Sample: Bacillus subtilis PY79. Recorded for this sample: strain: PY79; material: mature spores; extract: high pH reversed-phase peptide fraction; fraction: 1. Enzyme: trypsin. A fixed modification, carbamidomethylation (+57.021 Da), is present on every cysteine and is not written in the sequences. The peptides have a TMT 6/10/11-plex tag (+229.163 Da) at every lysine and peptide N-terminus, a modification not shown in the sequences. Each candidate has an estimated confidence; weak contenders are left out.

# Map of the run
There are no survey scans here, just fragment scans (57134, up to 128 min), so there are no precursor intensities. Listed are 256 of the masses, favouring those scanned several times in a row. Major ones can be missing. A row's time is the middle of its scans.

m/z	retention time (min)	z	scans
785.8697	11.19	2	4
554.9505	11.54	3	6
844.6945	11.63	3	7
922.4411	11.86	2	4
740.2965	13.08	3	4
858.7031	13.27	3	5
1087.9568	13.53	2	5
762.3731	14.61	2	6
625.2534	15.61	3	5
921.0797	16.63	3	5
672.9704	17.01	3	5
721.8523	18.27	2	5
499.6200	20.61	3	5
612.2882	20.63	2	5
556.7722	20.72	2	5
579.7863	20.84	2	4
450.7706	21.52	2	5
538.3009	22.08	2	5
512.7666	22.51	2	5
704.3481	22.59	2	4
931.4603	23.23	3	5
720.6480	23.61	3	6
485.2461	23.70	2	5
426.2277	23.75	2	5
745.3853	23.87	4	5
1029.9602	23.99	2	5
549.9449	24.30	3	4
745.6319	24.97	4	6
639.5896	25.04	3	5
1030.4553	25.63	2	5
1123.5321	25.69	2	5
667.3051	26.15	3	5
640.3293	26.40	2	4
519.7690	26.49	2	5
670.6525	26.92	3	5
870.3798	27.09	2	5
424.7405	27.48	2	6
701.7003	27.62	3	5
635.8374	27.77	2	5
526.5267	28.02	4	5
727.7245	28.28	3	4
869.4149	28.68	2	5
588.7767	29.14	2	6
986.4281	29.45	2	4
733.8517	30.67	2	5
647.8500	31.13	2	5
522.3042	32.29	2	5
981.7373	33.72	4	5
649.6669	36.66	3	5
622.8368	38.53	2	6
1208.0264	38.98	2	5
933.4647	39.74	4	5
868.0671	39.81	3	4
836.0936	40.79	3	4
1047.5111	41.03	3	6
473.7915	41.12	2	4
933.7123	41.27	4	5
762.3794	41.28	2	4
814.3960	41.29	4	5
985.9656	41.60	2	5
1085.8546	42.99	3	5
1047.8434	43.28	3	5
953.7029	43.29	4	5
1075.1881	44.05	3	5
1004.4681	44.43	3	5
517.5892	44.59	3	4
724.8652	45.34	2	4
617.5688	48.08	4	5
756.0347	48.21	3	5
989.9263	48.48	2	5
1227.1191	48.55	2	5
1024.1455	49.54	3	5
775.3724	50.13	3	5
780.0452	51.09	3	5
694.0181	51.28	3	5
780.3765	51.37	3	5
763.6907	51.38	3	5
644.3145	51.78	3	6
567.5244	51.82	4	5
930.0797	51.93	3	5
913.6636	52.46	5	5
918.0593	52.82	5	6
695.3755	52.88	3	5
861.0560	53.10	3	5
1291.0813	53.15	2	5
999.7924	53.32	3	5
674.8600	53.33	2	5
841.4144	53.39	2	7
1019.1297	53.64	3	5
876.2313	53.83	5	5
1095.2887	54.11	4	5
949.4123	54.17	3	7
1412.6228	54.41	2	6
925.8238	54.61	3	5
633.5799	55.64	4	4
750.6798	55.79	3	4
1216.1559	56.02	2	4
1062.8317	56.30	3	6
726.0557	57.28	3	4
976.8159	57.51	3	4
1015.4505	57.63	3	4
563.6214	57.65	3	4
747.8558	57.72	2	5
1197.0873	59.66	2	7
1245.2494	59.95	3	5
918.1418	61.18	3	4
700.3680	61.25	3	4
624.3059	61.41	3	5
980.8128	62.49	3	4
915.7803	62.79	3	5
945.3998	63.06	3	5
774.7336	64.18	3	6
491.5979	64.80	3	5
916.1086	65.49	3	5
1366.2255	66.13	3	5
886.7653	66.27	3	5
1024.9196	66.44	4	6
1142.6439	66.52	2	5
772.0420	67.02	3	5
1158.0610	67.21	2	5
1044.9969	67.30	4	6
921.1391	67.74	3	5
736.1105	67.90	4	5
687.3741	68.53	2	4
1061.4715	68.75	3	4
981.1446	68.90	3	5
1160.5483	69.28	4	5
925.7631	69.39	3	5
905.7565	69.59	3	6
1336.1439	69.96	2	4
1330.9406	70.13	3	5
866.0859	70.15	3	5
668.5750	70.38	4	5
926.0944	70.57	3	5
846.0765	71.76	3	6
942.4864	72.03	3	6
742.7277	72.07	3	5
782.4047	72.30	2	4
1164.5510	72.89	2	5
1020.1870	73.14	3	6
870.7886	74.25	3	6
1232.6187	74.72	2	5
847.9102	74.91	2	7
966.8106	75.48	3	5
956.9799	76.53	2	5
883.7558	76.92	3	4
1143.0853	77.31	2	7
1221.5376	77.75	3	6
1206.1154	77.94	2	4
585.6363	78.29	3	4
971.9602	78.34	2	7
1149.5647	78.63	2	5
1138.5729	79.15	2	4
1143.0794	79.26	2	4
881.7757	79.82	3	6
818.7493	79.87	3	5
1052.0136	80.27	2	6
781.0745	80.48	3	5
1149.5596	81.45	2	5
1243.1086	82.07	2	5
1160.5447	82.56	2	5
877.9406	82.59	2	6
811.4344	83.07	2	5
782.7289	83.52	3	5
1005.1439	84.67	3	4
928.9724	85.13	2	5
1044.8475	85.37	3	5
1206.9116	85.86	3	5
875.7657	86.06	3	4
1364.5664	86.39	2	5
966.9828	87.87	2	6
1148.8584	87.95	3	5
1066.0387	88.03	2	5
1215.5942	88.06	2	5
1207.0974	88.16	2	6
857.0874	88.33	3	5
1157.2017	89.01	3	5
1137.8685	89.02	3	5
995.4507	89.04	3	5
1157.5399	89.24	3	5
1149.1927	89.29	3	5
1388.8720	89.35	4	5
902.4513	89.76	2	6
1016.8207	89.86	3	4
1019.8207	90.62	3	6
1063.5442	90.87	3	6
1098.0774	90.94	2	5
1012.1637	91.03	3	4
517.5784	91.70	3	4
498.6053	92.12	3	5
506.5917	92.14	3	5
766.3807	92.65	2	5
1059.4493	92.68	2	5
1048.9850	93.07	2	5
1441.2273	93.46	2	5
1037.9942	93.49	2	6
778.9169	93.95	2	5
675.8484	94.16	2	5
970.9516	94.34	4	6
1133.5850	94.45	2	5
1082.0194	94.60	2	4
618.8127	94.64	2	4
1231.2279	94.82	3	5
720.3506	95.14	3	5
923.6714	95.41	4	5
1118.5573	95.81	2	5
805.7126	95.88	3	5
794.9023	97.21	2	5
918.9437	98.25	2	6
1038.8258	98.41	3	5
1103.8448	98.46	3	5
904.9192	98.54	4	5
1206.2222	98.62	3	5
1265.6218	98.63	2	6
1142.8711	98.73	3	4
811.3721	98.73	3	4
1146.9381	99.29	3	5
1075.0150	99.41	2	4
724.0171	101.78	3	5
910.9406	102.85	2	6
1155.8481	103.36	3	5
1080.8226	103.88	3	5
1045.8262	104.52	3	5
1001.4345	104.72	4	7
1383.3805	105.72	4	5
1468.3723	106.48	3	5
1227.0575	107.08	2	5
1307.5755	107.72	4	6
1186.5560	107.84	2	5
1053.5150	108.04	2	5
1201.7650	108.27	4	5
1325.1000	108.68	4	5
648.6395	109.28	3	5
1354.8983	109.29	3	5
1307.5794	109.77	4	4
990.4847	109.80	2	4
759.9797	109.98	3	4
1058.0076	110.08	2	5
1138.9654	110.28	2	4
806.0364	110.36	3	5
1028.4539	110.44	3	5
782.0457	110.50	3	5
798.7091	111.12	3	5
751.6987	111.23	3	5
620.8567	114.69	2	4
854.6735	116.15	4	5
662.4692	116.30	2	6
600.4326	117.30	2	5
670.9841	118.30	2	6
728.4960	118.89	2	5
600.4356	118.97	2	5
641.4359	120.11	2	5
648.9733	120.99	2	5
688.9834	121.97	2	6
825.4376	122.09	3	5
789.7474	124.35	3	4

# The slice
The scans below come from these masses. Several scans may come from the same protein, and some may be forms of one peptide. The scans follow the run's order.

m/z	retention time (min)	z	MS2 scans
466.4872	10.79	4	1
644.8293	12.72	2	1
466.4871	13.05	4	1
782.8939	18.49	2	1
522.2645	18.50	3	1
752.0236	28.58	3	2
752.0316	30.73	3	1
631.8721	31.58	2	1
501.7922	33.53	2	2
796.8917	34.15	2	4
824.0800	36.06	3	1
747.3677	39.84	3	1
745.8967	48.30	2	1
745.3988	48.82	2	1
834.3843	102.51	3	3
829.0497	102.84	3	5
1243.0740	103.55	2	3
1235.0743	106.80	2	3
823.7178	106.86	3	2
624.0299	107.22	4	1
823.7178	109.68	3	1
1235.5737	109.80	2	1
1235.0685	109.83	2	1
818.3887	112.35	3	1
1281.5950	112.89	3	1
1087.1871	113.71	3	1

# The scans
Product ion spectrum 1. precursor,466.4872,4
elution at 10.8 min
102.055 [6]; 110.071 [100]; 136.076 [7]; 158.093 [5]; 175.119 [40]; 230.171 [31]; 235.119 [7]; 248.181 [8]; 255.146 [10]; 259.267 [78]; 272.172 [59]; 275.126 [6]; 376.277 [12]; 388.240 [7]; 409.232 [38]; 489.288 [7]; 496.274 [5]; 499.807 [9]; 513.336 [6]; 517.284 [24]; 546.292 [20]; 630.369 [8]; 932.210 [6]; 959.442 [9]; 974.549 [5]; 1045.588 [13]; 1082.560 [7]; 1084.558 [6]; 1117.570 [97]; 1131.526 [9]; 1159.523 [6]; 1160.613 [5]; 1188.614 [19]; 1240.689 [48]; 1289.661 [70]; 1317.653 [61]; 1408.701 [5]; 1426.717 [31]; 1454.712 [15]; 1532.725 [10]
Top hit: TGEISREDAEHHPR (confidence 99%)
Source protein: Protein phosphatase PrpC (prpC, O34779)
Labelled peaks:
- E immonium, 102.06
- H immonium, 110.07
- y1-NH3, 158.09
- y1, 175.12
- cleaved tag, 230.17
- int HP, 235.12
- y2-NH3, 255.15
- y2, 272.17
- int HH, 275.13
- b2, 388.24
- y3, 409.23
- a3, 489.29
- b3, 517.28
- y4, 546.29
- b4, 630.37
- b8, 1117.57
- a9, 1160.61
- b9, 1188.61
- a10, 1289.66
- b10, 1317.65
- a11, 1426.72
- b11, 1454.71
- y13, 1532.73

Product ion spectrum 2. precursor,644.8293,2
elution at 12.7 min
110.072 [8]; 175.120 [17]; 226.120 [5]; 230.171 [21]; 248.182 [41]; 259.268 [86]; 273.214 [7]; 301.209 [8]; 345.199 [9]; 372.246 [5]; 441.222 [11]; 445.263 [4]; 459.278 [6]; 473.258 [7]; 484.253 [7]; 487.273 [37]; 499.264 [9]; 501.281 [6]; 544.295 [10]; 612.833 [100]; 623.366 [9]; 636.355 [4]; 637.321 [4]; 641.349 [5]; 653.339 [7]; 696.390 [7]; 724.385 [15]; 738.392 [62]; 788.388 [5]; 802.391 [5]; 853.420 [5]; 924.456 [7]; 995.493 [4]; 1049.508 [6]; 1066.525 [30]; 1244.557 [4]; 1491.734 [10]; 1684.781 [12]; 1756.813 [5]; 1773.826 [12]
Top hit: AADGPM[Oxidation]PQTR (confidence 99%)
Source protein: Elongation factor Tu (tuf, P33166)
Labelled peaks:
- y1, 175.12
- cleaved tag, 230.17
- a1, 273.21
- b1, 301.21
- b2, 372.25
- a3, 459.28
- y4-NH3, 484.25
- b3, 487.27
- y4, 501.28
- b4, 544.30
- prec-CH4SO 2+, 612.83
- b5, 641.35
- b6-CH4SO, 724.39
- y7-CH4SO, 738.39
- b6, 788.39
- y7, 802.39
- y8-CH4SO, 853.42
- y9-CH4SO, 924.46
- b8-H2O, 995.49

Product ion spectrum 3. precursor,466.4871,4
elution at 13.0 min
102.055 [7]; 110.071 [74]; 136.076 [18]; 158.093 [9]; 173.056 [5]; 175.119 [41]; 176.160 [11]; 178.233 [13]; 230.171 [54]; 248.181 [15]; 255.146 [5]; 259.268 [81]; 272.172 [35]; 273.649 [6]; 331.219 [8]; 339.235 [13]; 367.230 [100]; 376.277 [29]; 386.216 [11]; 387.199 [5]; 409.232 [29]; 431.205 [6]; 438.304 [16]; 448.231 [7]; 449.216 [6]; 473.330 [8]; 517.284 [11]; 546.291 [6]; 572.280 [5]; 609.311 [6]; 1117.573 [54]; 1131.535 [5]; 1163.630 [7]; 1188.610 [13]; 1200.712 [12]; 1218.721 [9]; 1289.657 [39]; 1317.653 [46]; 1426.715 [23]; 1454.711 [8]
The same precursor as scan 1, but 2 min later. Recurring here: scan 1's b8, b9, b10, b11, y1, y2, y3 and y4.
Top hit: TGEISREDAEHHPR (confidence 99%)
Source protein: Protein phosphatase PrpC (prpC, O34779)
Labelled peaks:
- E immonium, 102.06
- H immonium, 110.07
- y1-NH3, 158.09
- y1, 175.12
- cleaved tag, 230.17
- y2-NH3, 255.15
- y2, 272.17
- y4 2+, 273.65
- b1, 331.22
- y3, 409.23
- y7 2+, 431.21
- b3, 517.28
- y4, 546.29
- b8, 1117.57
- b9, 1188.61
- a10, 1289.66
- b10, 1317.65
- a11, 1426.72
- b11, 1454.71

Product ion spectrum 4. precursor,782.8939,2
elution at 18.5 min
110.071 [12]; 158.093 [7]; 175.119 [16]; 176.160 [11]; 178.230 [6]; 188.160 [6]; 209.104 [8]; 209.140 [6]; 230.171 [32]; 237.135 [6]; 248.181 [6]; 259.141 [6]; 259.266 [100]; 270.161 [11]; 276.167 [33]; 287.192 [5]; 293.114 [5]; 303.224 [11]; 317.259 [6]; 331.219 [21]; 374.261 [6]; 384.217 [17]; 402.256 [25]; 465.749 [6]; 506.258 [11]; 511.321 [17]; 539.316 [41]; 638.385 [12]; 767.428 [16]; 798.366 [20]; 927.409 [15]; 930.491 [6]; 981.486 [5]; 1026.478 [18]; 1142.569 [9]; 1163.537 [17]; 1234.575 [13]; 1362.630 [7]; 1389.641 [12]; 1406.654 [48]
Top hit: TAHVEYETETR (confidence 99%)
Source protein: Elongation factor Tu (tuf, P33166)
Labelled peaks:
- H immonium, 110.07
- y1-NH3, 158.09
- y1, 175.12
- int AH, 209.10
- int HV-CO, 209.14
- cleaved tag, 230.17
- int HV, 237.14
- y2-NH3, 259.14
- y2, 276.17
- int EY, 293.11
- a1, 303.22
- b1, 331.22
- a2, 374.26
- b5 2+, 384.22
- b2, 402.26
- b6 2+, 465.75
- y4, 506.26
- a3, 511.32
- b3, 539.32
- b4, 638.39
- b5, 767.43
- y6, 798.37
- y7, 927.41
- b6, 930.49
- y8, 1026.48
- b8-H2O, 1142.57
- y9, 1163.54
- y10, 1234.58

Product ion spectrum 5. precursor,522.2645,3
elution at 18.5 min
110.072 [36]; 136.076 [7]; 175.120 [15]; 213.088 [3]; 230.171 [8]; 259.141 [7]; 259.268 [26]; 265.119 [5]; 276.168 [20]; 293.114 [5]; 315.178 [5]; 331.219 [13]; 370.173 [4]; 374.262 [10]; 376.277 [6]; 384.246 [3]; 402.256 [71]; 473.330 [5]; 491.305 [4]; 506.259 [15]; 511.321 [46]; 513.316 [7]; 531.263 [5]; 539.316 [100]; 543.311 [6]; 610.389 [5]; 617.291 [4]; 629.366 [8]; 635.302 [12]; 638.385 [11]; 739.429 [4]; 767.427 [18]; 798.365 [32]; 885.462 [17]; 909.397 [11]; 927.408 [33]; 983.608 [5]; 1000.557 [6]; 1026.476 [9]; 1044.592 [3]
The same neutral mass as scan 4, in a different charge state and at about the same time. The peaks in common include that scan's b4, b5, y1, y2, y4, y6, y7 and y8.
Top hit: TAHVEYETETR (confidence 99%)
Source protein: Elongation factor Tu (tuf, P33166)
Labelled peaks:
- H immonium, 110.07
- Y immonium, 136.08
- y1, 175.12
- cleaved tag, 230.17
- y2-NH3, 259.14
- int EY-CO, 265.12
- y2, 276.17
- int EY, 293.11
- b1, 331.22
- a2, 374.26
- b2-H2O, 384.25
- b2, 402.26
- y4, 506.26
- a3, 511.32
- b3, 539.32
- a4, 610.39
- y5-H2O, 617.29
- y5, 635.30
- b4, 638.39
- a5, 739.43
- b5, 767.43
- y6, 798.37
- y7-H2O, 909.40
- y7, 927.41
- y8, 1026.48

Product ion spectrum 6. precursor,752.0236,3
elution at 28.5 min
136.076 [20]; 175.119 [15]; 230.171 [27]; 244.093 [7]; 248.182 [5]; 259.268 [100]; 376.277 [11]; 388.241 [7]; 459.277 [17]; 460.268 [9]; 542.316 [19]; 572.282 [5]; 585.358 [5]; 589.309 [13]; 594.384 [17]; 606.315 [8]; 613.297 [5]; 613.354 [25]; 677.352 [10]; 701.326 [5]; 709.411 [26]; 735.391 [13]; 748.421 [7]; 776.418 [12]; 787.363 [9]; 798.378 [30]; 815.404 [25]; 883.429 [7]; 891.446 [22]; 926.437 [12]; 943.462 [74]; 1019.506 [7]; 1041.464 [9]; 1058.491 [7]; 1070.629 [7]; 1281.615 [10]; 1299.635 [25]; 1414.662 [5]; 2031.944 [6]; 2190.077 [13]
Top hit: GTAM[Oxidation]AYDQIDGAPEERER (confidence 99%)
Source protein: Elongation factor Tu (tuf, P33166)
Labelled peaks:
- Y immonium, 136.08
- y1, 175.12
- cleaved tag, 230.17
- int DQ, 244.09
- b2, 388.24
- b3, 459.28
- y3, 460.27
- b4-CH4SO, 542.32
- y4-NH3, 572.28
- y4, 589.31
- b4, 606.32
- b5-CH4SO, 613.35
- b5, 677.35
- y5-NH3, 701.33
- b6-CH4SO, 776.42
- y6-NH3, 798.38
- y6, 815.40
- b7-CH4SO, 891.45
- y8-NH3, 926.44
- y8, 943.46
- b8-CH4SO, 1019.51
- y9-NH3, 1041.46
- y9, 1058.49
- y11-H2O, 1281.62
- y11, 1299.64
- y12, 1414.66

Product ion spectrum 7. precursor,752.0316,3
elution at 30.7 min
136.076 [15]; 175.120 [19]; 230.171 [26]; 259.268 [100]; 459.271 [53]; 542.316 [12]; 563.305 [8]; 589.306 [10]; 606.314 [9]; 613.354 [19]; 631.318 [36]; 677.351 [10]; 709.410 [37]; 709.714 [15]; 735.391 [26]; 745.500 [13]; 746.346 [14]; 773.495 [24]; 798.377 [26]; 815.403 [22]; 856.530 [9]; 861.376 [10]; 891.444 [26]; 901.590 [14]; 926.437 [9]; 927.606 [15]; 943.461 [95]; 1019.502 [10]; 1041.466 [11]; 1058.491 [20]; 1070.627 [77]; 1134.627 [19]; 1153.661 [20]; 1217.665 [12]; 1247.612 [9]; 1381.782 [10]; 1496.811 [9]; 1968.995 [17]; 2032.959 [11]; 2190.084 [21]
Same precursor as scan 6, but 2 min later. Shared peaks include scan 6's b4, b5, y1, y4, y6, y8 and y9.
Top hit: GTAM[Oxidation]AYDQIDGAPEERER (confidence 90%)
Source protein: Elongation factor Tu (tuf, P33166)
Labelled peaks:
- Y immonium, 136.08
- y1, 175.12
- cleaved tag, 230.17
- b4-CH4SO, 542.32
- y4, 589.31
- b4, 606.31
- b5-CH4SO, 613.35
- b5, 677.35
- prec-NH3 3+, 746.35
- y6-NH3, 798.38
- y6, 815.40
- b7-CH4SO, 891.44
- y8-NH3, 926.44
- y8, 943.46
- b8-CH4SO, 1019.50
- y9-NH3, 1041.47
- y9, 1058.49
- b10-CH4SO, 1247.61

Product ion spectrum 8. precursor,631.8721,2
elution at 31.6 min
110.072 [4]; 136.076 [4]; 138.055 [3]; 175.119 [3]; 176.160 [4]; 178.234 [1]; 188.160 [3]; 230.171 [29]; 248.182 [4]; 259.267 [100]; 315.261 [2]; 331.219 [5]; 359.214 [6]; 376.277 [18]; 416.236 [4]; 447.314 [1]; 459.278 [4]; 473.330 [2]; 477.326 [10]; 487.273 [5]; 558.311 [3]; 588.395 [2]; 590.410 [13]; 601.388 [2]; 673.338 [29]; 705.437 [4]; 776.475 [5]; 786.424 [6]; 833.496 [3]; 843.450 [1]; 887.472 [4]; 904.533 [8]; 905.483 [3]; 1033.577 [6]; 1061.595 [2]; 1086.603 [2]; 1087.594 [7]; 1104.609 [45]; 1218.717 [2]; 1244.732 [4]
Top hit: EGAADITK (confidence 99%)
Source protein: Penicillin-binding protein 3 (pbpC, P42971)
Labelled peaks:
- cleaved tag, 230.17
- a1, 331.22
- b1, 359.21
- y1, 376.28
- b2, 416.24
- a3, 459.28
- y2, 477.33
- b3, 487.27
- b4, 558.31
- y3, 590.41
- b5, 673.34
- y4, 705.44
- y5, 776.48
- b6, 786.42
- b7, 887.47
- y7, 904.53

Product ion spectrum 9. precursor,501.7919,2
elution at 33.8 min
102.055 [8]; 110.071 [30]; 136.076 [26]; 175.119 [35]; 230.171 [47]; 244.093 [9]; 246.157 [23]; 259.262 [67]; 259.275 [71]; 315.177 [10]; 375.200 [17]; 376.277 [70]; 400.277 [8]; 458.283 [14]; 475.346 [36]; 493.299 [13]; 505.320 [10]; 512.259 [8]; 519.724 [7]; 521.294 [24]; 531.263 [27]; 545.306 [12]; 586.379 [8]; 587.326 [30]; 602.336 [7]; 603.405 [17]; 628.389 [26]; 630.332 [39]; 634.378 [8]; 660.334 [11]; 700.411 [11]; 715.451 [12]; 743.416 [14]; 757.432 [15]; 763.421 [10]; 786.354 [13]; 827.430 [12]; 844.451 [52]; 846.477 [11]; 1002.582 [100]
Top hit: LGIDEAR (confidence 75%)
Source protein: Uroporphyrinogen decarboxylase (hemE, P32395), if the peptide is right
Labelled peaks:
- E immonium, 102.06
- y1, 175.12
- cleaved tag, 230.17
- y2, 246.16
- y3, 375.20
- b2, 400.28
- b4, 628.39
- y6, 660.33
- b5, 757.43
- prec, 1002.58

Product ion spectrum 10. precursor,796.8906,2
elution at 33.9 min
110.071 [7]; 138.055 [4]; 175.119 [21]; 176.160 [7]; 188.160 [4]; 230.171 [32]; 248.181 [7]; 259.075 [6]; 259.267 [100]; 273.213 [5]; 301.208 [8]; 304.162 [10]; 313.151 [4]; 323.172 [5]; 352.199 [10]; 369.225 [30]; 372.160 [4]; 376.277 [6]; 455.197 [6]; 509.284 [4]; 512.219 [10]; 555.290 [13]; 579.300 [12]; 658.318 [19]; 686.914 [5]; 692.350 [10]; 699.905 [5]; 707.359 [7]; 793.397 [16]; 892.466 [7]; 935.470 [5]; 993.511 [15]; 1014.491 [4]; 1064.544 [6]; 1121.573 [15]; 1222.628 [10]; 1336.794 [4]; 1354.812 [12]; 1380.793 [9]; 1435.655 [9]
Top hit: AYDQIDGAPEER (confidence 99%)
Source protein: Elongation factor Tu (tuf, P33166)
Labelled peaks:
- y1, 175.12
- cleaved tag, 230.17
- a1, 273.21
- b1, 301.21
- y2, 304.16
- b3, 579.30
- y6, 658.32
- b4, 707.36
- b6, 935.47
- y9, 1014.49

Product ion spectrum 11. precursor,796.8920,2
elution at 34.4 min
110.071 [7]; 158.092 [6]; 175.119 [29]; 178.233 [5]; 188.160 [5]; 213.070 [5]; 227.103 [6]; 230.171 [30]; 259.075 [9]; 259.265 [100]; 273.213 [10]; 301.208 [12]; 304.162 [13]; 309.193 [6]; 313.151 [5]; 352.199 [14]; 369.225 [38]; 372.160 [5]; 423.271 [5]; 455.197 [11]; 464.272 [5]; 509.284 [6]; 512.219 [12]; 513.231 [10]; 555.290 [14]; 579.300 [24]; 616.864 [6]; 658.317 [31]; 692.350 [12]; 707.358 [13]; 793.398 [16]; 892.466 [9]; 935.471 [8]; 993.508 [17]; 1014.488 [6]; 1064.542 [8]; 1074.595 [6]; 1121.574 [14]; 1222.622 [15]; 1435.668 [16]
The same precursor as scan 10. Shared peaks include that scan's b1, b3, b4, b6, y1, y2, y6 and y9.
Top hit: AYDQIDGAPEER (confidence 99%)
Source protein: Elongation factor Tu (tuf, P33166)
Labelled peaks:
- y1-NH3, 158.09
- y1, 175.12
- cleaved tag, 230.17
- a1, 273.21
- b1, 301.21
- y2, 304.16
- b2, 464.27
- y4-NH3, 513.23
- b3, 579.30
- y6, 658.32
- b4, 707.36
- b6, 935.47
- y9, 1014.49

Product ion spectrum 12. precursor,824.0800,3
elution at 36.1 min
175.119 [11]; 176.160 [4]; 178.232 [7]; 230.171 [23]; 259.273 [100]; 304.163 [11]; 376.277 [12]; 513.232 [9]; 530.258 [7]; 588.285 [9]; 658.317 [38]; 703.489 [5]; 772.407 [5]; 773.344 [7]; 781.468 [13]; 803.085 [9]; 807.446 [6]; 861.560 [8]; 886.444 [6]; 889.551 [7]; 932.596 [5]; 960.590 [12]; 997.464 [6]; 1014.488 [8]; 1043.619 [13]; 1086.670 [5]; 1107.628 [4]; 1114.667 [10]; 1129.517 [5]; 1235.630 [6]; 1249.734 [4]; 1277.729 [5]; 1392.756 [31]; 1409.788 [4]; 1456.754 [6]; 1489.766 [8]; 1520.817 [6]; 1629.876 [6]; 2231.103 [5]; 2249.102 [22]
Against scan 11, the neutral mass is about 877.45 Da heavier. Recurring here: scan 11's y1, y2, y6 and y9. Shifted by that mass: scan 11's b3 to 1456.75 (b10 here).
Top hit: SGKGTAM[Oxidation]AYDQIDGAPEER (confidence 99%)
Source protein: Elongation factor Tu (tuf, P33166)
Labelled peaks:
- y1, 175.12
- cleaved tag, 230.17
- y2, 304.16
- y4-NH3, 513.23
- y4, 530.26
- y6, 658.32
- a3, 703.49
- y7, 773.34
- a5, 861.56
- b5, 889.55
- a6, 932.60
- b6, 960.59
- y9-NH3, 997.46
- y9, 1014.49
- b7, 1107.63
- b8-CH4SO, 1114.67
- y10, 1129.52
- b9-CH4SO, 1277.73
- b10-CH4SO, 1392.76
- b10, 1456.75
- b11-CH4SO, 1520.82

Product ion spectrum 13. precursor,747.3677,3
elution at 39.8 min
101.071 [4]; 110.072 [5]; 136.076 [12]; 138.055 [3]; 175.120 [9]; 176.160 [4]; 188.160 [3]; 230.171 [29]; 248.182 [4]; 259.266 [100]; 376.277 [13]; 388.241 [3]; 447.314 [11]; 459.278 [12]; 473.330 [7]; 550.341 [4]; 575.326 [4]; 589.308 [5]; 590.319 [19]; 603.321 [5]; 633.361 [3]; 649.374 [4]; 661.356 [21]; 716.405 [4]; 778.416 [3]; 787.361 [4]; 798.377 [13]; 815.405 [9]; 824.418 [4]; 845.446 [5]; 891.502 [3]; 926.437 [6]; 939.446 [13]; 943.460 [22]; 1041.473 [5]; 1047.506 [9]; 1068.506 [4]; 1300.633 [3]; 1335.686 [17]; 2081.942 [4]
Top hit: GTAMAYDQIDGAPEERER via the M+2 peak (confidence 80%) / GTAMAYDQ[Deamidated]IDGAPEERER via the M+1 peak (confidence 10%)
Either deamidation, or the instrument picked a heavier isotope.
Source protein: Elongation factor Tu (tuf, P33166)
Labelled peaks (best match):
- Q immonium, 101.07
- Y immonium, 136.08
- y1, 175.12
- cleaved tag, 230.17
- b2, 388.24
- b3, 459.28
- y4, 589.31
- b4, 590.32
- a5, 633.36
- b5, 661.36
- y6-NH3, 798.38
- y6, 815.41
- b6, 824.42
- y8-NH3, 926.44
- b7, 939.45
- y8, 943.46
- y9-NH3, 1041.47

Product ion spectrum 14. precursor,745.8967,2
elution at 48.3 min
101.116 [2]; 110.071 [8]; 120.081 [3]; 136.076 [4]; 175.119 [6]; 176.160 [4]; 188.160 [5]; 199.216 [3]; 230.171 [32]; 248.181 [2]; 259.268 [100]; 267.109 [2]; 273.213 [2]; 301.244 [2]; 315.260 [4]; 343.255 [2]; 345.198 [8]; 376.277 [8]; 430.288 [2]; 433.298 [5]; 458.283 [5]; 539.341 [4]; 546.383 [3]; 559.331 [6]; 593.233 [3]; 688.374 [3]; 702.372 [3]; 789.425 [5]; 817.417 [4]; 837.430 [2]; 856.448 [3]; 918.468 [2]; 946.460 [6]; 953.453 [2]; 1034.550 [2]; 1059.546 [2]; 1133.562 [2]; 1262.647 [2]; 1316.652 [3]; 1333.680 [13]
Top hit: VENEPGFEAIR via the M+1 peak (confidence 80%)
Source protein: Heme-degrading monooxygenase HmoB (hmoB, P38049), if the peptide is right
Labelled peaks:
- F immonium, 120.08
- y1, 175.12
- cleaved tag, 230.17
- a1, 301.24
- a2, 430.29
- b2, 458.28
- y7, 789.43
- b6-H2O, 837.43
- y8, 918.47

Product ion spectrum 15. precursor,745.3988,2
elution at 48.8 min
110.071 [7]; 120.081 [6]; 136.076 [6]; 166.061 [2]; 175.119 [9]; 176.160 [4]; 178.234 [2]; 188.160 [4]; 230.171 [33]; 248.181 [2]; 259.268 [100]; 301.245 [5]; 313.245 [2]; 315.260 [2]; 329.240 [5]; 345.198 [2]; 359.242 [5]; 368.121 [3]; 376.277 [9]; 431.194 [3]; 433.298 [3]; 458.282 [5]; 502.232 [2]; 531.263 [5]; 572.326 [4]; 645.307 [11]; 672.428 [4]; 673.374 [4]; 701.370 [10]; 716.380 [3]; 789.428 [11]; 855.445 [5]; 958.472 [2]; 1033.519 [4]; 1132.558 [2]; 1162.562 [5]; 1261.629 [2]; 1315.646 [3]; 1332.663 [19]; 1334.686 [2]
Top hit: VENEPGFEAIR (confidence 99%)
Source protein: Heme-degrading monooxygenase HmoB (hmoB, P38049)
Labelled peaks:
- F immonium, 120.08
- y1, 175.12
- cleaved tag, 230.17
- a1, 301.25
- b1, 329.24
- y3, 359.24
- b2, 458.28
- b3, 572.33
- a4, 673.37
- b4, 701.37
- y7, 789.43
- b6, 855.45

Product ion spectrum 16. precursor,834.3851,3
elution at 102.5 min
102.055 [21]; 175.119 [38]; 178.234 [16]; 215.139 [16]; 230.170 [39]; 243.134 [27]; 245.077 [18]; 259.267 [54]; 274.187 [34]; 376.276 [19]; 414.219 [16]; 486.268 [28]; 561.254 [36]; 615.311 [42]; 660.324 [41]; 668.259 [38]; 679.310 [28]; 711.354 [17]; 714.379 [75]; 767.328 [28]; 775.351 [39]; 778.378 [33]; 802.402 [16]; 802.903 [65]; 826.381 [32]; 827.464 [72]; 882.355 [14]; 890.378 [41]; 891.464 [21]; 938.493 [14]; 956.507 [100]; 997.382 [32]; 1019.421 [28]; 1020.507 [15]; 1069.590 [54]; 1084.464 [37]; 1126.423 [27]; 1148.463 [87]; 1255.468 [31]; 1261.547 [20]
Top hit: CDM[Dioxidation]VDDEELLELVEM[Oxidation]EVR (confidence 90%)
Source protein: Elongation factor Tu (tuf, P33166)
Labelled peaks:
- E immonium, 102.06
- y1, 175.12
- cleaved tag, 230.17
- y2, 274.19
- y4-CH4SO, 486.27
- y5-CH4SO, 615.31
- b3, 668.26
- y5, 679.31
- y6-CH4SO, 714.38
- b4, 767.33
- y6, 778.38
- y7-CH4SO, 827.46
- b5, 882.36
- y7, 891.46
- y8-CH4SO, 956.51
- b6, 997.38
- y8, 1020.51
- y9-CH4SO, 1069.59
- b7, 1126.42
- b8, 1255.47

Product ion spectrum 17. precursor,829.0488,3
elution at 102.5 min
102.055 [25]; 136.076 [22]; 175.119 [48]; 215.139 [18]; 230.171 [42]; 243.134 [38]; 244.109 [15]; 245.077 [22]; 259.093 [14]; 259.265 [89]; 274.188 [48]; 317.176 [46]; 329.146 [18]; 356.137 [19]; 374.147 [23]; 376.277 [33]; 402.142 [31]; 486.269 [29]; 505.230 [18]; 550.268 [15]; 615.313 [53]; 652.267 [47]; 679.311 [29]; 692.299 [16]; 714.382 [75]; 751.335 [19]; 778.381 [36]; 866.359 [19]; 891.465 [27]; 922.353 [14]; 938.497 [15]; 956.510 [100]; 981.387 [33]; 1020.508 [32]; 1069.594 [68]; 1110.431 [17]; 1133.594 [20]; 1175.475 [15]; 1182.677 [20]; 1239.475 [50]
Against scan 16, the neutral mass is about 16.01 Da lighter. The peaks in common include that scan's y1, y2, y5, y6, y7 and y8. Shifted by that mass: scan 16's b4 to 751.34, b5 to 866.36, b6 to 981.39, b7 to 1110.43, b8 to 1239.48.
Top hit: CDM[Oxidation]VDDEELLELVEM[Oxidation]EVR (confidence 99%)
Source protein: Elongation factor Tu (tuf, P33166)
Labelled peaks:
- E immonium, 102.06
- y1, 175.12
- cleaved tag, 230.17
- y2, 274.19
- y4-CH4SO, 486.27
- b2, 505.23
- y4, 550.27
- y5-CH4SO, 615.31
- b3, 652.27
- y5, 679.31
- y6-CH4SO, 714.38
- b4, 751.34
- y6, 778.38
- b5, 866.36
- y7, 891.47
- y8-CH4SO, 956.51
- b6, 981.39
- y8, 1020.51
- y9-CH4SO, 1069.59
- b7, 1110.43
- y9, 1133.59
- b8-CH4SO, 1175.48
- y10-CH4SO, 1182.68
- b8, 1239.48

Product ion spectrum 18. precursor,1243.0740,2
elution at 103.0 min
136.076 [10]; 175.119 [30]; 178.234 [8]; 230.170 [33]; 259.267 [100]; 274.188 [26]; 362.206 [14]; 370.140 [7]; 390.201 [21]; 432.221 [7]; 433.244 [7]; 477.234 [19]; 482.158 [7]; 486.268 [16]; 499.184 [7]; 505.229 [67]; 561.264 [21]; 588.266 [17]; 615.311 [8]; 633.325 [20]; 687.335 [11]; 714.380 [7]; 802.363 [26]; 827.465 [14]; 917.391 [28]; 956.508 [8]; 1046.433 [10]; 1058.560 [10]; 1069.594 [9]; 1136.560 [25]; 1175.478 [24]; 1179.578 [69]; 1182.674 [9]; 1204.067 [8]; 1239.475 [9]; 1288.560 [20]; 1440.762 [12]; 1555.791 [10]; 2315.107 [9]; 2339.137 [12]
The same neutral mass as scan 17, at another charge and at about the same time. Shared peaks include scan 17's b2, b8, y1 and y2.
Top hit: CDM[Oxidation]VDDEELLELVEM[Oxidation]EVR (confidence 90%)
Source protein: Elongation factor Tu (tuf, P33166)
Labelled peaks:
- y1, 175.12
- cleaved tag, 230.17
- y2, 274.19
- a1, 362.21
- b1, 390.20
- a2, 477.23
- y4-CH4SO, 486.27
- b2, 505.23
- b3-CH4SO, 588.27
- y5-CH4SO, 615.31
- b4-CH4SO, 687.34
- y6-CH4SO, 714.38
- b5-CH4SO, 802.36
- y7-CH4SO, 827.47
- b6-CH4SO, 917.39
- y8-CH4SO, 956.51
- b7-CH4SO, 1046.43
- y9-CH4SO, 1069.59
- b8-CH4SO, 1175.48
- y10-CH4SO, 1182.67
- b8, 1239.48
- b9-CH4SO, 1288.56
- y12-CH4SO, 1440.76
- y13-CH4SO, 1555.79

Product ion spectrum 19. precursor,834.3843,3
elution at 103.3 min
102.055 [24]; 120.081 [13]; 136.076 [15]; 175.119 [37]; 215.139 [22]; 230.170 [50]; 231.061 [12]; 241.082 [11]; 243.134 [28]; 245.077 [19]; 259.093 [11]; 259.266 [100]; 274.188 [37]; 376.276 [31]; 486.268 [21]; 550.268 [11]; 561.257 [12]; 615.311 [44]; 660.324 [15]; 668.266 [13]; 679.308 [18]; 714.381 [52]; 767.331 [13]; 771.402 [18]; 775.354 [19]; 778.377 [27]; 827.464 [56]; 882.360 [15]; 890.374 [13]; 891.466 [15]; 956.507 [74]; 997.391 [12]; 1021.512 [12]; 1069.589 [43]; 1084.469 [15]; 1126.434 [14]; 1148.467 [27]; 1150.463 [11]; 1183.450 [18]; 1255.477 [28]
Same precursor as scan 16. Shared peaks include scan 16's b6, b7, b8, y1, y2, y5, y6 and y7.
Top hit: CDM[Dioxidation]VDDEELLELVEM[Oxidation]EVR (confidence 90%)
Source protein: Elongation factor Tu (tuf, P33166)
Labelled peaks:
- E immonium, 102.06
- y1, 175.12
- cleaved tag, 230.17
- y2, 274.19
- y4-CH4SO, 486.27
- y4, 550.27
- y5-CH4SO, 615.31
- b3, 668.27
- y5, 679.31
- y6-CH4SO, 714.38
- b4, 767.33
- y6, 778.38
- y7-CH4SO, 827.46
- b5, 882.36
- y7, 891.47
- y8-CH4SO, 956.51
- b6, 997.39
- y9-CH4SO, 1069.59
- b7, 1126.43
- b8, 1255.48

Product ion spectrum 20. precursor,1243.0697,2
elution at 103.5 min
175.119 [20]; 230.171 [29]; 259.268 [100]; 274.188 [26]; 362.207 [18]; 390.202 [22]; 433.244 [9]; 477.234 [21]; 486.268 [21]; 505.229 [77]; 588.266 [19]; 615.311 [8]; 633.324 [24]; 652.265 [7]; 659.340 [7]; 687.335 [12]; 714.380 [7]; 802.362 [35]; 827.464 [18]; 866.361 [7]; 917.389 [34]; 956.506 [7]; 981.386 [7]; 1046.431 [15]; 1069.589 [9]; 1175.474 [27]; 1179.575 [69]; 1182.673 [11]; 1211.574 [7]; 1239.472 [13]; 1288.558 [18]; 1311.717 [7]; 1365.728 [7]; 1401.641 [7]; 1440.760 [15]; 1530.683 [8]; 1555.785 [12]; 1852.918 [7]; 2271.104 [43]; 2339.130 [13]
Same neutral mass as scan 17, at another charge. Recurring here: that scan's b2, b3, b5, b6, b8, y1 and y2.
Top hit: CDM[Oxidation]VDDEELLELVEM[Oxidation]EVR (confidence 90%)
Source protein: Elongation factor Tu (tuf, P33166)
Labelled peaks:
- y1, 175.12
- cleaved tag, 230.17
- y2, 274.19
- a1, 362.21
- b1, 390.20
- a2, 477.23
- y4-CH4SO, 486.27
- b2, 505.23
- b3-CH4SO, 588.27
- y5-CH4SO, 615.31
- b3, 652.27
- b4-CH4SO, 687.34
- y6-CH4SO, 714.38
- b5-CH4SO, 802.36
- y7-CH4SO, 827.46
- b5, 866.36
- b6-CH4SO, 917.39
- y8-CH4SO, 956.51
- b6, 981.39
- b7-CH4SO, 1046.43
- y9-CH4SO, 1069.59
- b8-CH4SO, 1175.47
- y10-CH4SO, 1182.67
- b8, 1239.47
- b9-CH4SO, 1288.56
- y11-CH4SO, 1311.72
- b10-CH4SO, 1401.64
- y12-CH4SO, 1440.76
- b11-CH4SO, 1530.68
- y13-CH4SO, 1555.79

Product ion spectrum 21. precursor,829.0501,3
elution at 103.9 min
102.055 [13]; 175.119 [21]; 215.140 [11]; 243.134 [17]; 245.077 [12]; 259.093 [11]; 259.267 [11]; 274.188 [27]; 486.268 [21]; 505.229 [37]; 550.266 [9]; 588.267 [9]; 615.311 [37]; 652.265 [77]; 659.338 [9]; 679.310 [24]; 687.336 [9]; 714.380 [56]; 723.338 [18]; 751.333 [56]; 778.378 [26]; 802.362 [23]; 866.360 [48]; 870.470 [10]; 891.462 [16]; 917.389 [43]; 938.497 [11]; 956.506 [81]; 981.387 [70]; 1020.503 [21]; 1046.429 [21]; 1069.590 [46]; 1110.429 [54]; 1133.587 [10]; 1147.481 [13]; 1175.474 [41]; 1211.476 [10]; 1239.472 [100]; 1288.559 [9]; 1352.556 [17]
Same neutral mass as scan 20, at another charge and at about the same time. Shared peaks include that scan's b2, b3, b5, b6, b8, y1 and y2.
Top hit: CDM[Oxidation]VDDEELLELVEM[Oxidation]EVR (confidence 99%)
Source protein: Elongation factor Tu (tuf, P33166)
Labelled peaks:
- E immonium, 102.06
- y1, 175.12
- int EL-CO, 215.14
- int EL, 243.13
- int DE, 245.08
- int EE, 259.09
- y2, 274.19
- y4-CH4SO, 486.27
- b2, 505.23
- y4, 550.27
- b3-CH4SO, 588.27
- y5-CH4SO, 615.31
- b3, 652.27
- y5, 679.31
- b4-CH4SO, 687.34
- y6-CH4SO, 714.38
- a4, 723.34
- b4, 751.33
- y6, 778.38
- b5-CH4SO, 802.36
- b5, 866.36
- y7, 891.46
- b6-CH4SO, 917.39
- y8-CH4SO, 956.51
- b6, 981.39
- y8, 1020.50
- b7-CH4SO, 1046.43
- y9-CH4SO, 1069.59
- b7, 1110.43
- y9, 1133.59
- b8-CH4SO, 1175.47
- a8, 1211.48
- b8, 1239.47
- b9-CH4SO, 1288.56
- b9, 1352.56

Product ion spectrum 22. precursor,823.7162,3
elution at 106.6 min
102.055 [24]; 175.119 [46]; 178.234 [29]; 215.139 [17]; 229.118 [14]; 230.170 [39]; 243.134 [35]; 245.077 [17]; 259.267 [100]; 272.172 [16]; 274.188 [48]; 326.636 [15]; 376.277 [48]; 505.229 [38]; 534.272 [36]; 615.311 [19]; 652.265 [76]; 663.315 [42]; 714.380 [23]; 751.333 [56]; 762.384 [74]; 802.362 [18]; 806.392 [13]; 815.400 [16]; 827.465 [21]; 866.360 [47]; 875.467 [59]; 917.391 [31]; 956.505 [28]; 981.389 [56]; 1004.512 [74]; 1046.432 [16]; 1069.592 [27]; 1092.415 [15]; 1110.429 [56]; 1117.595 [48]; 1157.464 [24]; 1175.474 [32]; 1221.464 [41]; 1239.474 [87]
Relative to scan 17, the neutral mass is about 16.00 Da lighter. Shared peaks include scan 17's b3, b4, b5, b6, b7, b8, y1 and y2. Shifted by that mass: scan 17's y4 to 534.27, y5 to 663.32, y6 to 762.38, y7 to 875.47, y8 to 1004.51.
Top hit: CDM[Oxidation]VDDEELLELVEMEVR (confidence 99%)
Source protein: Elongation factor Tu (tuf, P33166)
Labelled peaks:
- E immonium, 102.06
- y1, 175.12
- int EL-CO, 215.14
- int VE, 229.12
- cleaved tag, 230.17
- int EL, 243.13
- int DE, 245.08
- y2, 274.19
- b2, 505.23
- y4, 534.27
- b3, 652.27
- y5, 663.32
- b4, 751.33
- y6, 762.38
- b5-CH4SO, 802.36
- b5, 866.36
- y7, 875.47
- b6-CH4SO, 917.39
- b6, 981.39
- y8, 1004.51
- b7-CH4SO, 1046.43
- b7-H2O, 1092.42
- b7, 1110.43
- y9, 1117.60
- b8-CH4SO, 1175.47
- b8-H2O, 1221.46
- b8, 1239.47

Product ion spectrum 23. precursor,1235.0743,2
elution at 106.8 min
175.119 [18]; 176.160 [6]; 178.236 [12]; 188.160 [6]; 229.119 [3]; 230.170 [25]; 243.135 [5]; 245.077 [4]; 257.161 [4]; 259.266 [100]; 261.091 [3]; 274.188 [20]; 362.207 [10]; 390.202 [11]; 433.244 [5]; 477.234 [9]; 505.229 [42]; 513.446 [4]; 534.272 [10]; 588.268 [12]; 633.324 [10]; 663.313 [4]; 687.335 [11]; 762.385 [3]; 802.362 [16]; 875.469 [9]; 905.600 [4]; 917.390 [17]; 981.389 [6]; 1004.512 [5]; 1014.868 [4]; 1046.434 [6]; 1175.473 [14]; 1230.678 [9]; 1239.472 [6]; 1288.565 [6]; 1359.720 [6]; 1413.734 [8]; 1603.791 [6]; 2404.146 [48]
The same neutral mass as scan 22, in a different charge state and at about the same time. The peaks in common include scan 22's b8, y1, y2, y4, y5, y6, y7 and y8.
Top hit: CDM[Oxidation]VDDEELLELVEMEVR (confidence 99%)
Source protein: Elongation factor Tu (tuf, P33166)
Labelled peaks:
- y1, 175.12
- cleaved tag, 230.17
- y2-NH3, 257.16
- y2, 274.19
- a1, 362.21
- b1, 390.20
- a2, 477.23
- b2, 505.23
- y4, 534.27
- b3-CH4SO, 588.27
- y5, 663.31
- b4-CH4SO, 687.34
- y6, 762.39
- b5-CH4SO, 802.36
- y7, 875.47
- b6-CH4SO, 917.39
- b6, 981.39
- y8, 1004.51
- b7-CH4SO, 1046.43
- b8-CH4SO, 1175.47
- y10, 1230.68
- b8, 1239.47
- b9-CH4SO, 1288.57
- y11, 1359.72
- y13, 1603.79

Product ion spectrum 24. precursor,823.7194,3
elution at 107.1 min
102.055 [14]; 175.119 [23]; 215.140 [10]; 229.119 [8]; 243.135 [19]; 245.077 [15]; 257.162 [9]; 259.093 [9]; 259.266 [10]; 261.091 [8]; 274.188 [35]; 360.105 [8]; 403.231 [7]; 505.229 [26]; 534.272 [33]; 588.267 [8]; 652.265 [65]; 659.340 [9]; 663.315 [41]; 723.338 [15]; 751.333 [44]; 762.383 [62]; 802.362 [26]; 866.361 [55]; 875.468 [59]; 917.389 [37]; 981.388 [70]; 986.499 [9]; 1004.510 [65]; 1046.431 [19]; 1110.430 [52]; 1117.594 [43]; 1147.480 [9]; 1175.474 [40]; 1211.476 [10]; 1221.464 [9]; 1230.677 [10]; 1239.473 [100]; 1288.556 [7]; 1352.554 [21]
Same neutral mass as scan 23, at another charge and at about the same time. Shared peaks include scan 23's y1, y2, y4, y5, y6, y7, y8 and y10.
Top hit: CDM[Oxidation]VDDEELLELVEMEVR (confidence 99%)
Source protein: Elongation factor Tu (tuf, P33166)
Labelled peaks:
- E immonium, 102.06
- y1, 175.12
- int EL-CO, 215.14
- int VE, 229.12
- int EL, 243.14
- int DE, 245.08
- y2-NH3, 257.16
- int EE, 259.09
- int EM, 261.09
- y2, 274.19
- int DDE, 360.11
- y3, 403.23
- b2, 505.23
- y4, 534.27
- b3-CH4SO, 588.27
- b3, 652.27
- y5, 663.32
- a4, 723.34
- b4, 751.33
- y6, 762.38
- b5-CH4SO, 802.36
- b5, 866.36
- y7, 875.47
- b6-CH4SO, 917.39
- b6, 981.39
- y8-H2O, 986.50
- y8, 1004.51
- b7-CH4SO, 1046.43
- b7, 1110.43
- y9, 1117.59
- b8-CH4SO, 1175.47
- a8, 1211.48
- b8-H2O, 1221.46
- y10, 1230.68
- b8, 1239.47
- b9-CH4SO, 1288.56
- b9, 1352.55

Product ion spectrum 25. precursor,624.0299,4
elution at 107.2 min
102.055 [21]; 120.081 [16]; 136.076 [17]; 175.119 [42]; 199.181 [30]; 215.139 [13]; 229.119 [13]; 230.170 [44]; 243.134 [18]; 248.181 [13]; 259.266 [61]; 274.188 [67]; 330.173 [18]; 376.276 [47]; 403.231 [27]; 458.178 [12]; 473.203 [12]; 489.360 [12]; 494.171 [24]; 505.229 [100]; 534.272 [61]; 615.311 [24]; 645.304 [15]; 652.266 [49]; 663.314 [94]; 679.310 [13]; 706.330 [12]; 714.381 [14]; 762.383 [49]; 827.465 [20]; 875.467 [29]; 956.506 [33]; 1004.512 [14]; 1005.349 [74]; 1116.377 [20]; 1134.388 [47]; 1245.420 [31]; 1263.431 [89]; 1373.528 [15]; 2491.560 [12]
Against scan 18, the neutral mass is about 7.96 Da heavier. Shared peaks include that scan's b2, y1 and y2.
Top hit: CDM[Oxidation]VDDEELLELVEMEVR + an aluminium ion in place of three protons (+23.958 Da) (site open) (confidence 90%)
Source protein: Elongation factor Tu (tuf, P33166)
Labelled peaks:
- E immonium, 102.06
- y1, 175.12
- int EL-CO, 215.14
- int VE, 229.12
- cleaved tag, 230.17
- int EL, 243.13
- y2, 274.19
- y3, 403.23
- b2, 505.23
- y4, 534.27
- y5-H2O, 645.30
- b3, 652.27
- y5, 663.31
- y6, 762.38
- y7, 875.47
- y8, 1004.51
- b6, 1005.35
- b7-H2O, 1116.38
- b7, 1134.39
- b8-H2O, 1245.42
- b8, 1263.43

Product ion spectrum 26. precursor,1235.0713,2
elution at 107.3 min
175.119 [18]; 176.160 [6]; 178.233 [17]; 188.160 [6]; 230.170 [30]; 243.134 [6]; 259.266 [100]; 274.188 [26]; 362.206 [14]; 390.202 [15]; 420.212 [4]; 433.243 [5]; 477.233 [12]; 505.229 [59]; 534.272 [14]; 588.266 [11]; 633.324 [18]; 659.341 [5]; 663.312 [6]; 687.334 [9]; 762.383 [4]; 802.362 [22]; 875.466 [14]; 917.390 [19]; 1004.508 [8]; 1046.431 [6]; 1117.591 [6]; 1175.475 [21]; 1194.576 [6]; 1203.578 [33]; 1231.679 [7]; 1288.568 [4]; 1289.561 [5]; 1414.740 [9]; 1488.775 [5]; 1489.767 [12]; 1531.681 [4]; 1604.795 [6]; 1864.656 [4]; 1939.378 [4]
The same neutral mass as scan 22, in a different charge state. Recurring here: scan 22's y1, y2, y4, y5, y6, y7, y8 and y9.
Top hit: CDM[Oxidation]VDDEELLELVEMEVR (confidence 99%)
Source protein: Elongation factor Tu (tuf, P33166)
Labelled peaks:
- y1, 175.12
- cleaved tag, 230.17
- y2, 274.19
- a1, 362.21
- b1, 390.20
- a2, 477.23
- b2, 505.23
- y4, 534.27
- b3-CH4SO, 588.27
- y5, 663.31
- b4-CH4SO, 687.33
- y6, 762.38
- b5-CH4SO, 802.36
- y7, 875.47
- b6-CH4SO, 917.39
- y8, 1004.51
- b7-CH4SO, 1046.43
- y9, 1117.59
- b8-CH4SO, 1175.48
- y12, 1488.78

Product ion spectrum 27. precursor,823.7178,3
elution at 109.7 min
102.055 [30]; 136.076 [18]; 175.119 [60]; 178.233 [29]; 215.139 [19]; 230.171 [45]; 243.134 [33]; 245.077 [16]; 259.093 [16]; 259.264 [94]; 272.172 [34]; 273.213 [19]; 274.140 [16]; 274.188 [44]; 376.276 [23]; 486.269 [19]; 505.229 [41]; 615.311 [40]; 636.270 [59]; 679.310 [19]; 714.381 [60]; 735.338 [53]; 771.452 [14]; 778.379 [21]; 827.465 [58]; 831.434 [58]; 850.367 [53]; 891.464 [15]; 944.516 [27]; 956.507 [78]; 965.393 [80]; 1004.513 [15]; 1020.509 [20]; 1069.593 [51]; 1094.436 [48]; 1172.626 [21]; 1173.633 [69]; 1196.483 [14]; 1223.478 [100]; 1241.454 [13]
Same neutral mass as scan 23, at another charge, but 3 min later. A modification may sit on another residue here, which would move the fragments between the two sites. Shared peaks include scan 23's b2, y1 and y2.
Top hit: CDMVDDEELLELVEM[Oxidation]EVR (confidence 99%)
Source protein: Elongation factor Tu (tuf, P33166)
Labelled peaks:
- E immonium, 102.06
- y1, 175.12
- cleaved tag, 230.17
- y2, 274.19
- y4-CH4SO, 486.27
- b2, 505.23
- y5-CH4SO, 615.31
- b3, 636.27
- y5, 679.31
- y6-CH4SO, 714.38
- b4, 735.34
- y6, 778.38
- y7-CH4SO, 827.47
- b5, 850.37
- y7, 891.46
- y8-CH4SO, 956.51
- b6, 965.39
- y8, 1020.51
- y9-CH4SO, 1069.59
- b7, 1094.44
- b8, 1223.48

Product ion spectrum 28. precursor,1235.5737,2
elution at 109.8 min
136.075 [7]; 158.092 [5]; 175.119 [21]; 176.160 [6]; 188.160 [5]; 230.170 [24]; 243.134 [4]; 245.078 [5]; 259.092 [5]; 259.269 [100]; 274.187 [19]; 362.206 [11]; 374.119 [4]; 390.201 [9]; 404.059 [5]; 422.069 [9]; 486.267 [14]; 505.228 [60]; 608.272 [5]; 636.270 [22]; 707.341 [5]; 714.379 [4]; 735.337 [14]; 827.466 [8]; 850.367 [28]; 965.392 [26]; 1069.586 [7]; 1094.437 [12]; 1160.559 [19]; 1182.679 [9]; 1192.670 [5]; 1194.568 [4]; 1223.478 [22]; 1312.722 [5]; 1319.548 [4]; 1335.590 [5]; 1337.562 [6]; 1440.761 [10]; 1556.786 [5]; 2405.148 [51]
Top hit: CDMVDDEELLELVEM[Oxidation]EVR via the M+1 peak (confidence 99%)
Source protein: Elongation factor Tu (tuf, P33166)
Labelled peaks:
- y1-NH3, 158.09
- y1, 175.12
- cleaved tag, 230.17
- int EL, 243.13
- int DE, 245.08
- int EE, 259.09
- y2, 274.19
- a1, 362.21
- int DEE, 374.12
- b1, 390.20
- y4-CH4SO, 486.27
- b2, 505.23
- a3, 608.27
- b3, 636.27
- a4, 707.34
- y6-CH4SO, 714.38
- b4, 735.34
- y7-CH4SO, 827.47
- b5, 850.37
- b6, 965.39
- y9-CH4SO, 1069.59
- b7, 1094.44
- y10-CH4SO, 1182.68
- b8, 1223.48
- y12-CH4SO, 1440.76

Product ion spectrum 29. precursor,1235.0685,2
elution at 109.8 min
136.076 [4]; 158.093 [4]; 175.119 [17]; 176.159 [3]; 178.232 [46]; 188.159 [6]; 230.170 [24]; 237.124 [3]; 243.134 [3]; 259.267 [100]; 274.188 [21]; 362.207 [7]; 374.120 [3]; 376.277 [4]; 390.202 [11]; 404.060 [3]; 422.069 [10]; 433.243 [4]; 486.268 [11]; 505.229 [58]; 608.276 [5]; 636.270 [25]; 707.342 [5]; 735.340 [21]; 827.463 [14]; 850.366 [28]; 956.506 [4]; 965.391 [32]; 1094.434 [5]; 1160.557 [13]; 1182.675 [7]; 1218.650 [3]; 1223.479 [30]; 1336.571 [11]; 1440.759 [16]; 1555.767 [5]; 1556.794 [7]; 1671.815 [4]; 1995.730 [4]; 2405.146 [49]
Same neutral mass as scan 22, in a different charge state, but 3 min later. A modification may sit on another residue here, which would move the fragments between the two sites. Recurring here: that scan's b2, y1 and y2.
Top hit: CDMVDDEELLELVEM[Oxidation]EVR (confidence 99%)
Source protein: Elongation factor Tu (tuf, P33166)
Labelled peaks:
- y1-NH3, 158.09
- y1, 175.12
- cleaved tag, 230.17
- int EL, 243.13
- y2, 274.19
- a1, 362.21
- int DEE, 374.12
- b1, 390.20
- y4-CH4SO, 486.27
- b2, 505.23
- a3, 608.28
- b3, 636.27
- a4, 707.34
- b4, 735.34
- y7-CH4SO, 827.46
- b5, 850.37
- y8-CH4SO, 956.51
- b6, 965.39
- b7, 1094.43
- y10-CH4SO, 1182.68
- b8, 1223.48
- b9, 1336.57
- y12-CH4SO, 1440.76

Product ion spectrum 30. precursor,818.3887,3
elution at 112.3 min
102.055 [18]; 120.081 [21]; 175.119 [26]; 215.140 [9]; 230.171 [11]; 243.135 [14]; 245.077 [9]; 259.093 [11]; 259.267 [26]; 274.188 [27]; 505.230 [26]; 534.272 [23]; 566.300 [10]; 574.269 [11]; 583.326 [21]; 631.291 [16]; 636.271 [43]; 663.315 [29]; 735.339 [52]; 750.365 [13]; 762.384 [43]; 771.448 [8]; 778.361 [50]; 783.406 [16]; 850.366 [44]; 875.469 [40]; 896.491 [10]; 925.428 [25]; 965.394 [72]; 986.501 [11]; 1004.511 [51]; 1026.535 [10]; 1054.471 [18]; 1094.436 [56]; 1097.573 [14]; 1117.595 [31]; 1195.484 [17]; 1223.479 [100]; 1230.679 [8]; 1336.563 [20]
Compared with scan 29, this peptide measures about 15.98 Da lighter. The peaks in common include scan 29's b4, b5, b6, b7, b8, b9, y1 and y2.
Top hit: CDMVDDEELLELVEMEVR (confidence 99%)
Source protein: Elongation factor Tu (tuf, P33166)
Labelled peaks:
- E immonium, 102.06
- y1, 175.12
- int EL-CO, 215.14
- cleaved tag, 230.17
- int EL, 243.14
- int DE, 245.08
- int EE, 259.09
- y2, 274.19
- b2, 505.23
- y4, 534.27
- b3, 636.27
- y5, 663.32
- b4, 735.34
- y6, 762.38
- b5, 850.37
- y7, 875.47
- b6, 965.39
- y8-H2O, 986.50
- y8, 1004.51
- b7, 1094.44
- y9, 1117.60
- a8, 1195.48
- b8, 1223.48
- y10, 1230.68
- b9, 1336.56

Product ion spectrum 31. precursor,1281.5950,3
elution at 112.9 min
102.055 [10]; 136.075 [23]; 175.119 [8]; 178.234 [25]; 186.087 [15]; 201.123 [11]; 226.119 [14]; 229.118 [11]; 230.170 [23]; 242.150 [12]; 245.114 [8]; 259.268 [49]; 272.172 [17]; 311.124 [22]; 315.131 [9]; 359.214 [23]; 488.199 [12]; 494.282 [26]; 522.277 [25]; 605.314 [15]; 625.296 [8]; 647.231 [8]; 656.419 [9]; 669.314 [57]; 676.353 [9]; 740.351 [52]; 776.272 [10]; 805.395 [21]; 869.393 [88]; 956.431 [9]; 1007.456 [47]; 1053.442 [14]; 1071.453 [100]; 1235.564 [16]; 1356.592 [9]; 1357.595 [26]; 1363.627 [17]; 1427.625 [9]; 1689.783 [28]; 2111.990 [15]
Top hit: unassigned

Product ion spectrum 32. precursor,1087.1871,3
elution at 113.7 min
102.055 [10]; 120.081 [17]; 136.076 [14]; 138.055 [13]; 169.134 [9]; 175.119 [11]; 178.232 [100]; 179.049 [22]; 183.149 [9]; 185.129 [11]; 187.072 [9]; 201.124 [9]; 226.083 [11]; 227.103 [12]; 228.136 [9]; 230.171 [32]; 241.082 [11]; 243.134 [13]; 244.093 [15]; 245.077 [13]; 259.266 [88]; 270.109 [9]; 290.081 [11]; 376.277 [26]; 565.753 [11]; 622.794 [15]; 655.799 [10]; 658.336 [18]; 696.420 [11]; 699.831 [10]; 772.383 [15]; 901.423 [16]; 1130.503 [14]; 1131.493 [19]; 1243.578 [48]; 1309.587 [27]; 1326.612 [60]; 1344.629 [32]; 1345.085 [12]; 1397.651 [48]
Top hit: ANQN[Deamidated]GGEDNITAVLLELALQVEEGEDQC (confidence 75%) / AN[Deamidated]QNGGEDNITAVLLELALQVEEGEDQC (confidence 10%)
Too few site-determining ions to place the modification firmly.
Source protein: Protein phosphatase PrpC (prpC, O34779)
Labelled peaks (best match):
- E immonium, 102.06
- y1, 179.05
- int GGE-H2O, 226.08
- cleaved tag, 230.17
- int GGE, 244.09
- y2-NH3, 290.08
- b4, 658.34
- b6, 772.38
- b7, 901.42
- b9, 1130.50
- b10, 1243.58
- b11-H2O, 1326.61
- b11, 1344.63
- b12-H2O, 1397.65

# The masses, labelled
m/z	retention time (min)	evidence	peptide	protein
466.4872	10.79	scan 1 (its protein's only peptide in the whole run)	TGEISREDAEHHPR	prpC (rests on one peptide)
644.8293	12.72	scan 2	AADGPM[Oxidation]PQTR	tuf
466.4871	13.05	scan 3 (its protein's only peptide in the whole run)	TGEISREDAEHHPR	prpC (rests on one peptide)
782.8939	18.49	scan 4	TAHVEYETETR	tuf
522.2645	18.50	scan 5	TAHVEYETETR	tuf
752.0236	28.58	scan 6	GTAM[Oxidation]AYDQIDGAPEERER	tuf
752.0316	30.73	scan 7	GTAM[Oxidation]AYDQIDGAPEERER	tuf
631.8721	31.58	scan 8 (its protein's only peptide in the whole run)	EGAADITK	pbpC (rests on one peptide)
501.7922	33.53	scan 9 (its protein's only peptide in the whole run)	LGIDEAR (uncertain)	hemE, if the peptide is right (rests on one peptide)
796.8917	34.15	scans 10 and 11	AYDQIDGAPEER	tuf
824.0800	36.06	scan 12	SGKGTAM[Oxidation]AYDQIDGAPEER	tuf
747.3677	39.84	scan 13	GTAMAYDQIDGAPEERER via the M+2 peak (uncertain)	tuf
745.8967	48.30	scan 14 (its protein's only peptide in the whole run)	VENEPGFEAIR via the M+1 peak (uncertain)	hmoB, if the peptide is right (rests on one peptide)
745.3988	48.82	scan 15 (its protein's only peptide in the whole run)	VENEPGFEAIR	hmoB (rests on one peptide)
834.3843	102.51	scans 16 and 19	CDM[Dioxidation]VDDEELLELVEM[Oxidation]EVR	tuf
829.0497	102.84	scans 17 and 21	CDM[Oxidation]VDDEELLELVEM[Oxidation]EVR	tuf
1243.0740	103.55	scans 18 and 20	CDM[Oxidation]VDDEELLELVEM[Oxidation]EVR	tuf
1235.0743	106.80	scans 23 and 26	CDM[Oxidation]VDDEELLELVEMEVR	tuf
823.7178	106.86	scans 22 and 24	CDM[Oxidation]VDDEELLELVEMEVR	tuf
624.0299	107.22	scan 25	CDM[Oxidation]VDDEELLELVEMEVR with an aluminium ion in place of three protons (+23.958 Da); the site is not settled	tuf
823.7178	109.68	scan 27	CDMVDDEELLELVEM[Oxidation]EVR	tuf
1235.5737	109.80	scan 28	CDMVDDEELLELVEM[Oxidation]EVR via the M+1 peak	tuf
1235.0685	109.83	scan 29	CDMVDDEELLELVEM[Oxidation]EVR	tuf
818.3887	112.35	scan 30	CDMVDDEELLELVEMEVR	tuf
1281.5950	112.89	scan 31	unlabelled	-
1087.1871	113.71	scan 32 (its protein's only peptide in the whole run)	ANQN[Deamidated]GGEDNITAVLLELALQVEEGEDQC (site uncertain)	prpC (rests on one peptide)

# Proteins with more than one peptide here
- Scans 1, 3 and 32: 2 peptides of Protein phosphatase PrpC (prpC, O34779). These scans cover residues 148-161 and 227-254 of its 254 residues.
- Scans 2, 4, 5, 6, 7, 10, 11, 12, 13, 16, 17, 18, 19, 20, 21, 22, 23, 24, 25, 26, 27, 28, 29 and 30: 6 peptides of Elongation factor Tu (tuf, P33166). These scans cover residues 40-60, 66-76, 109-118 and 139-156 of its 396 residues.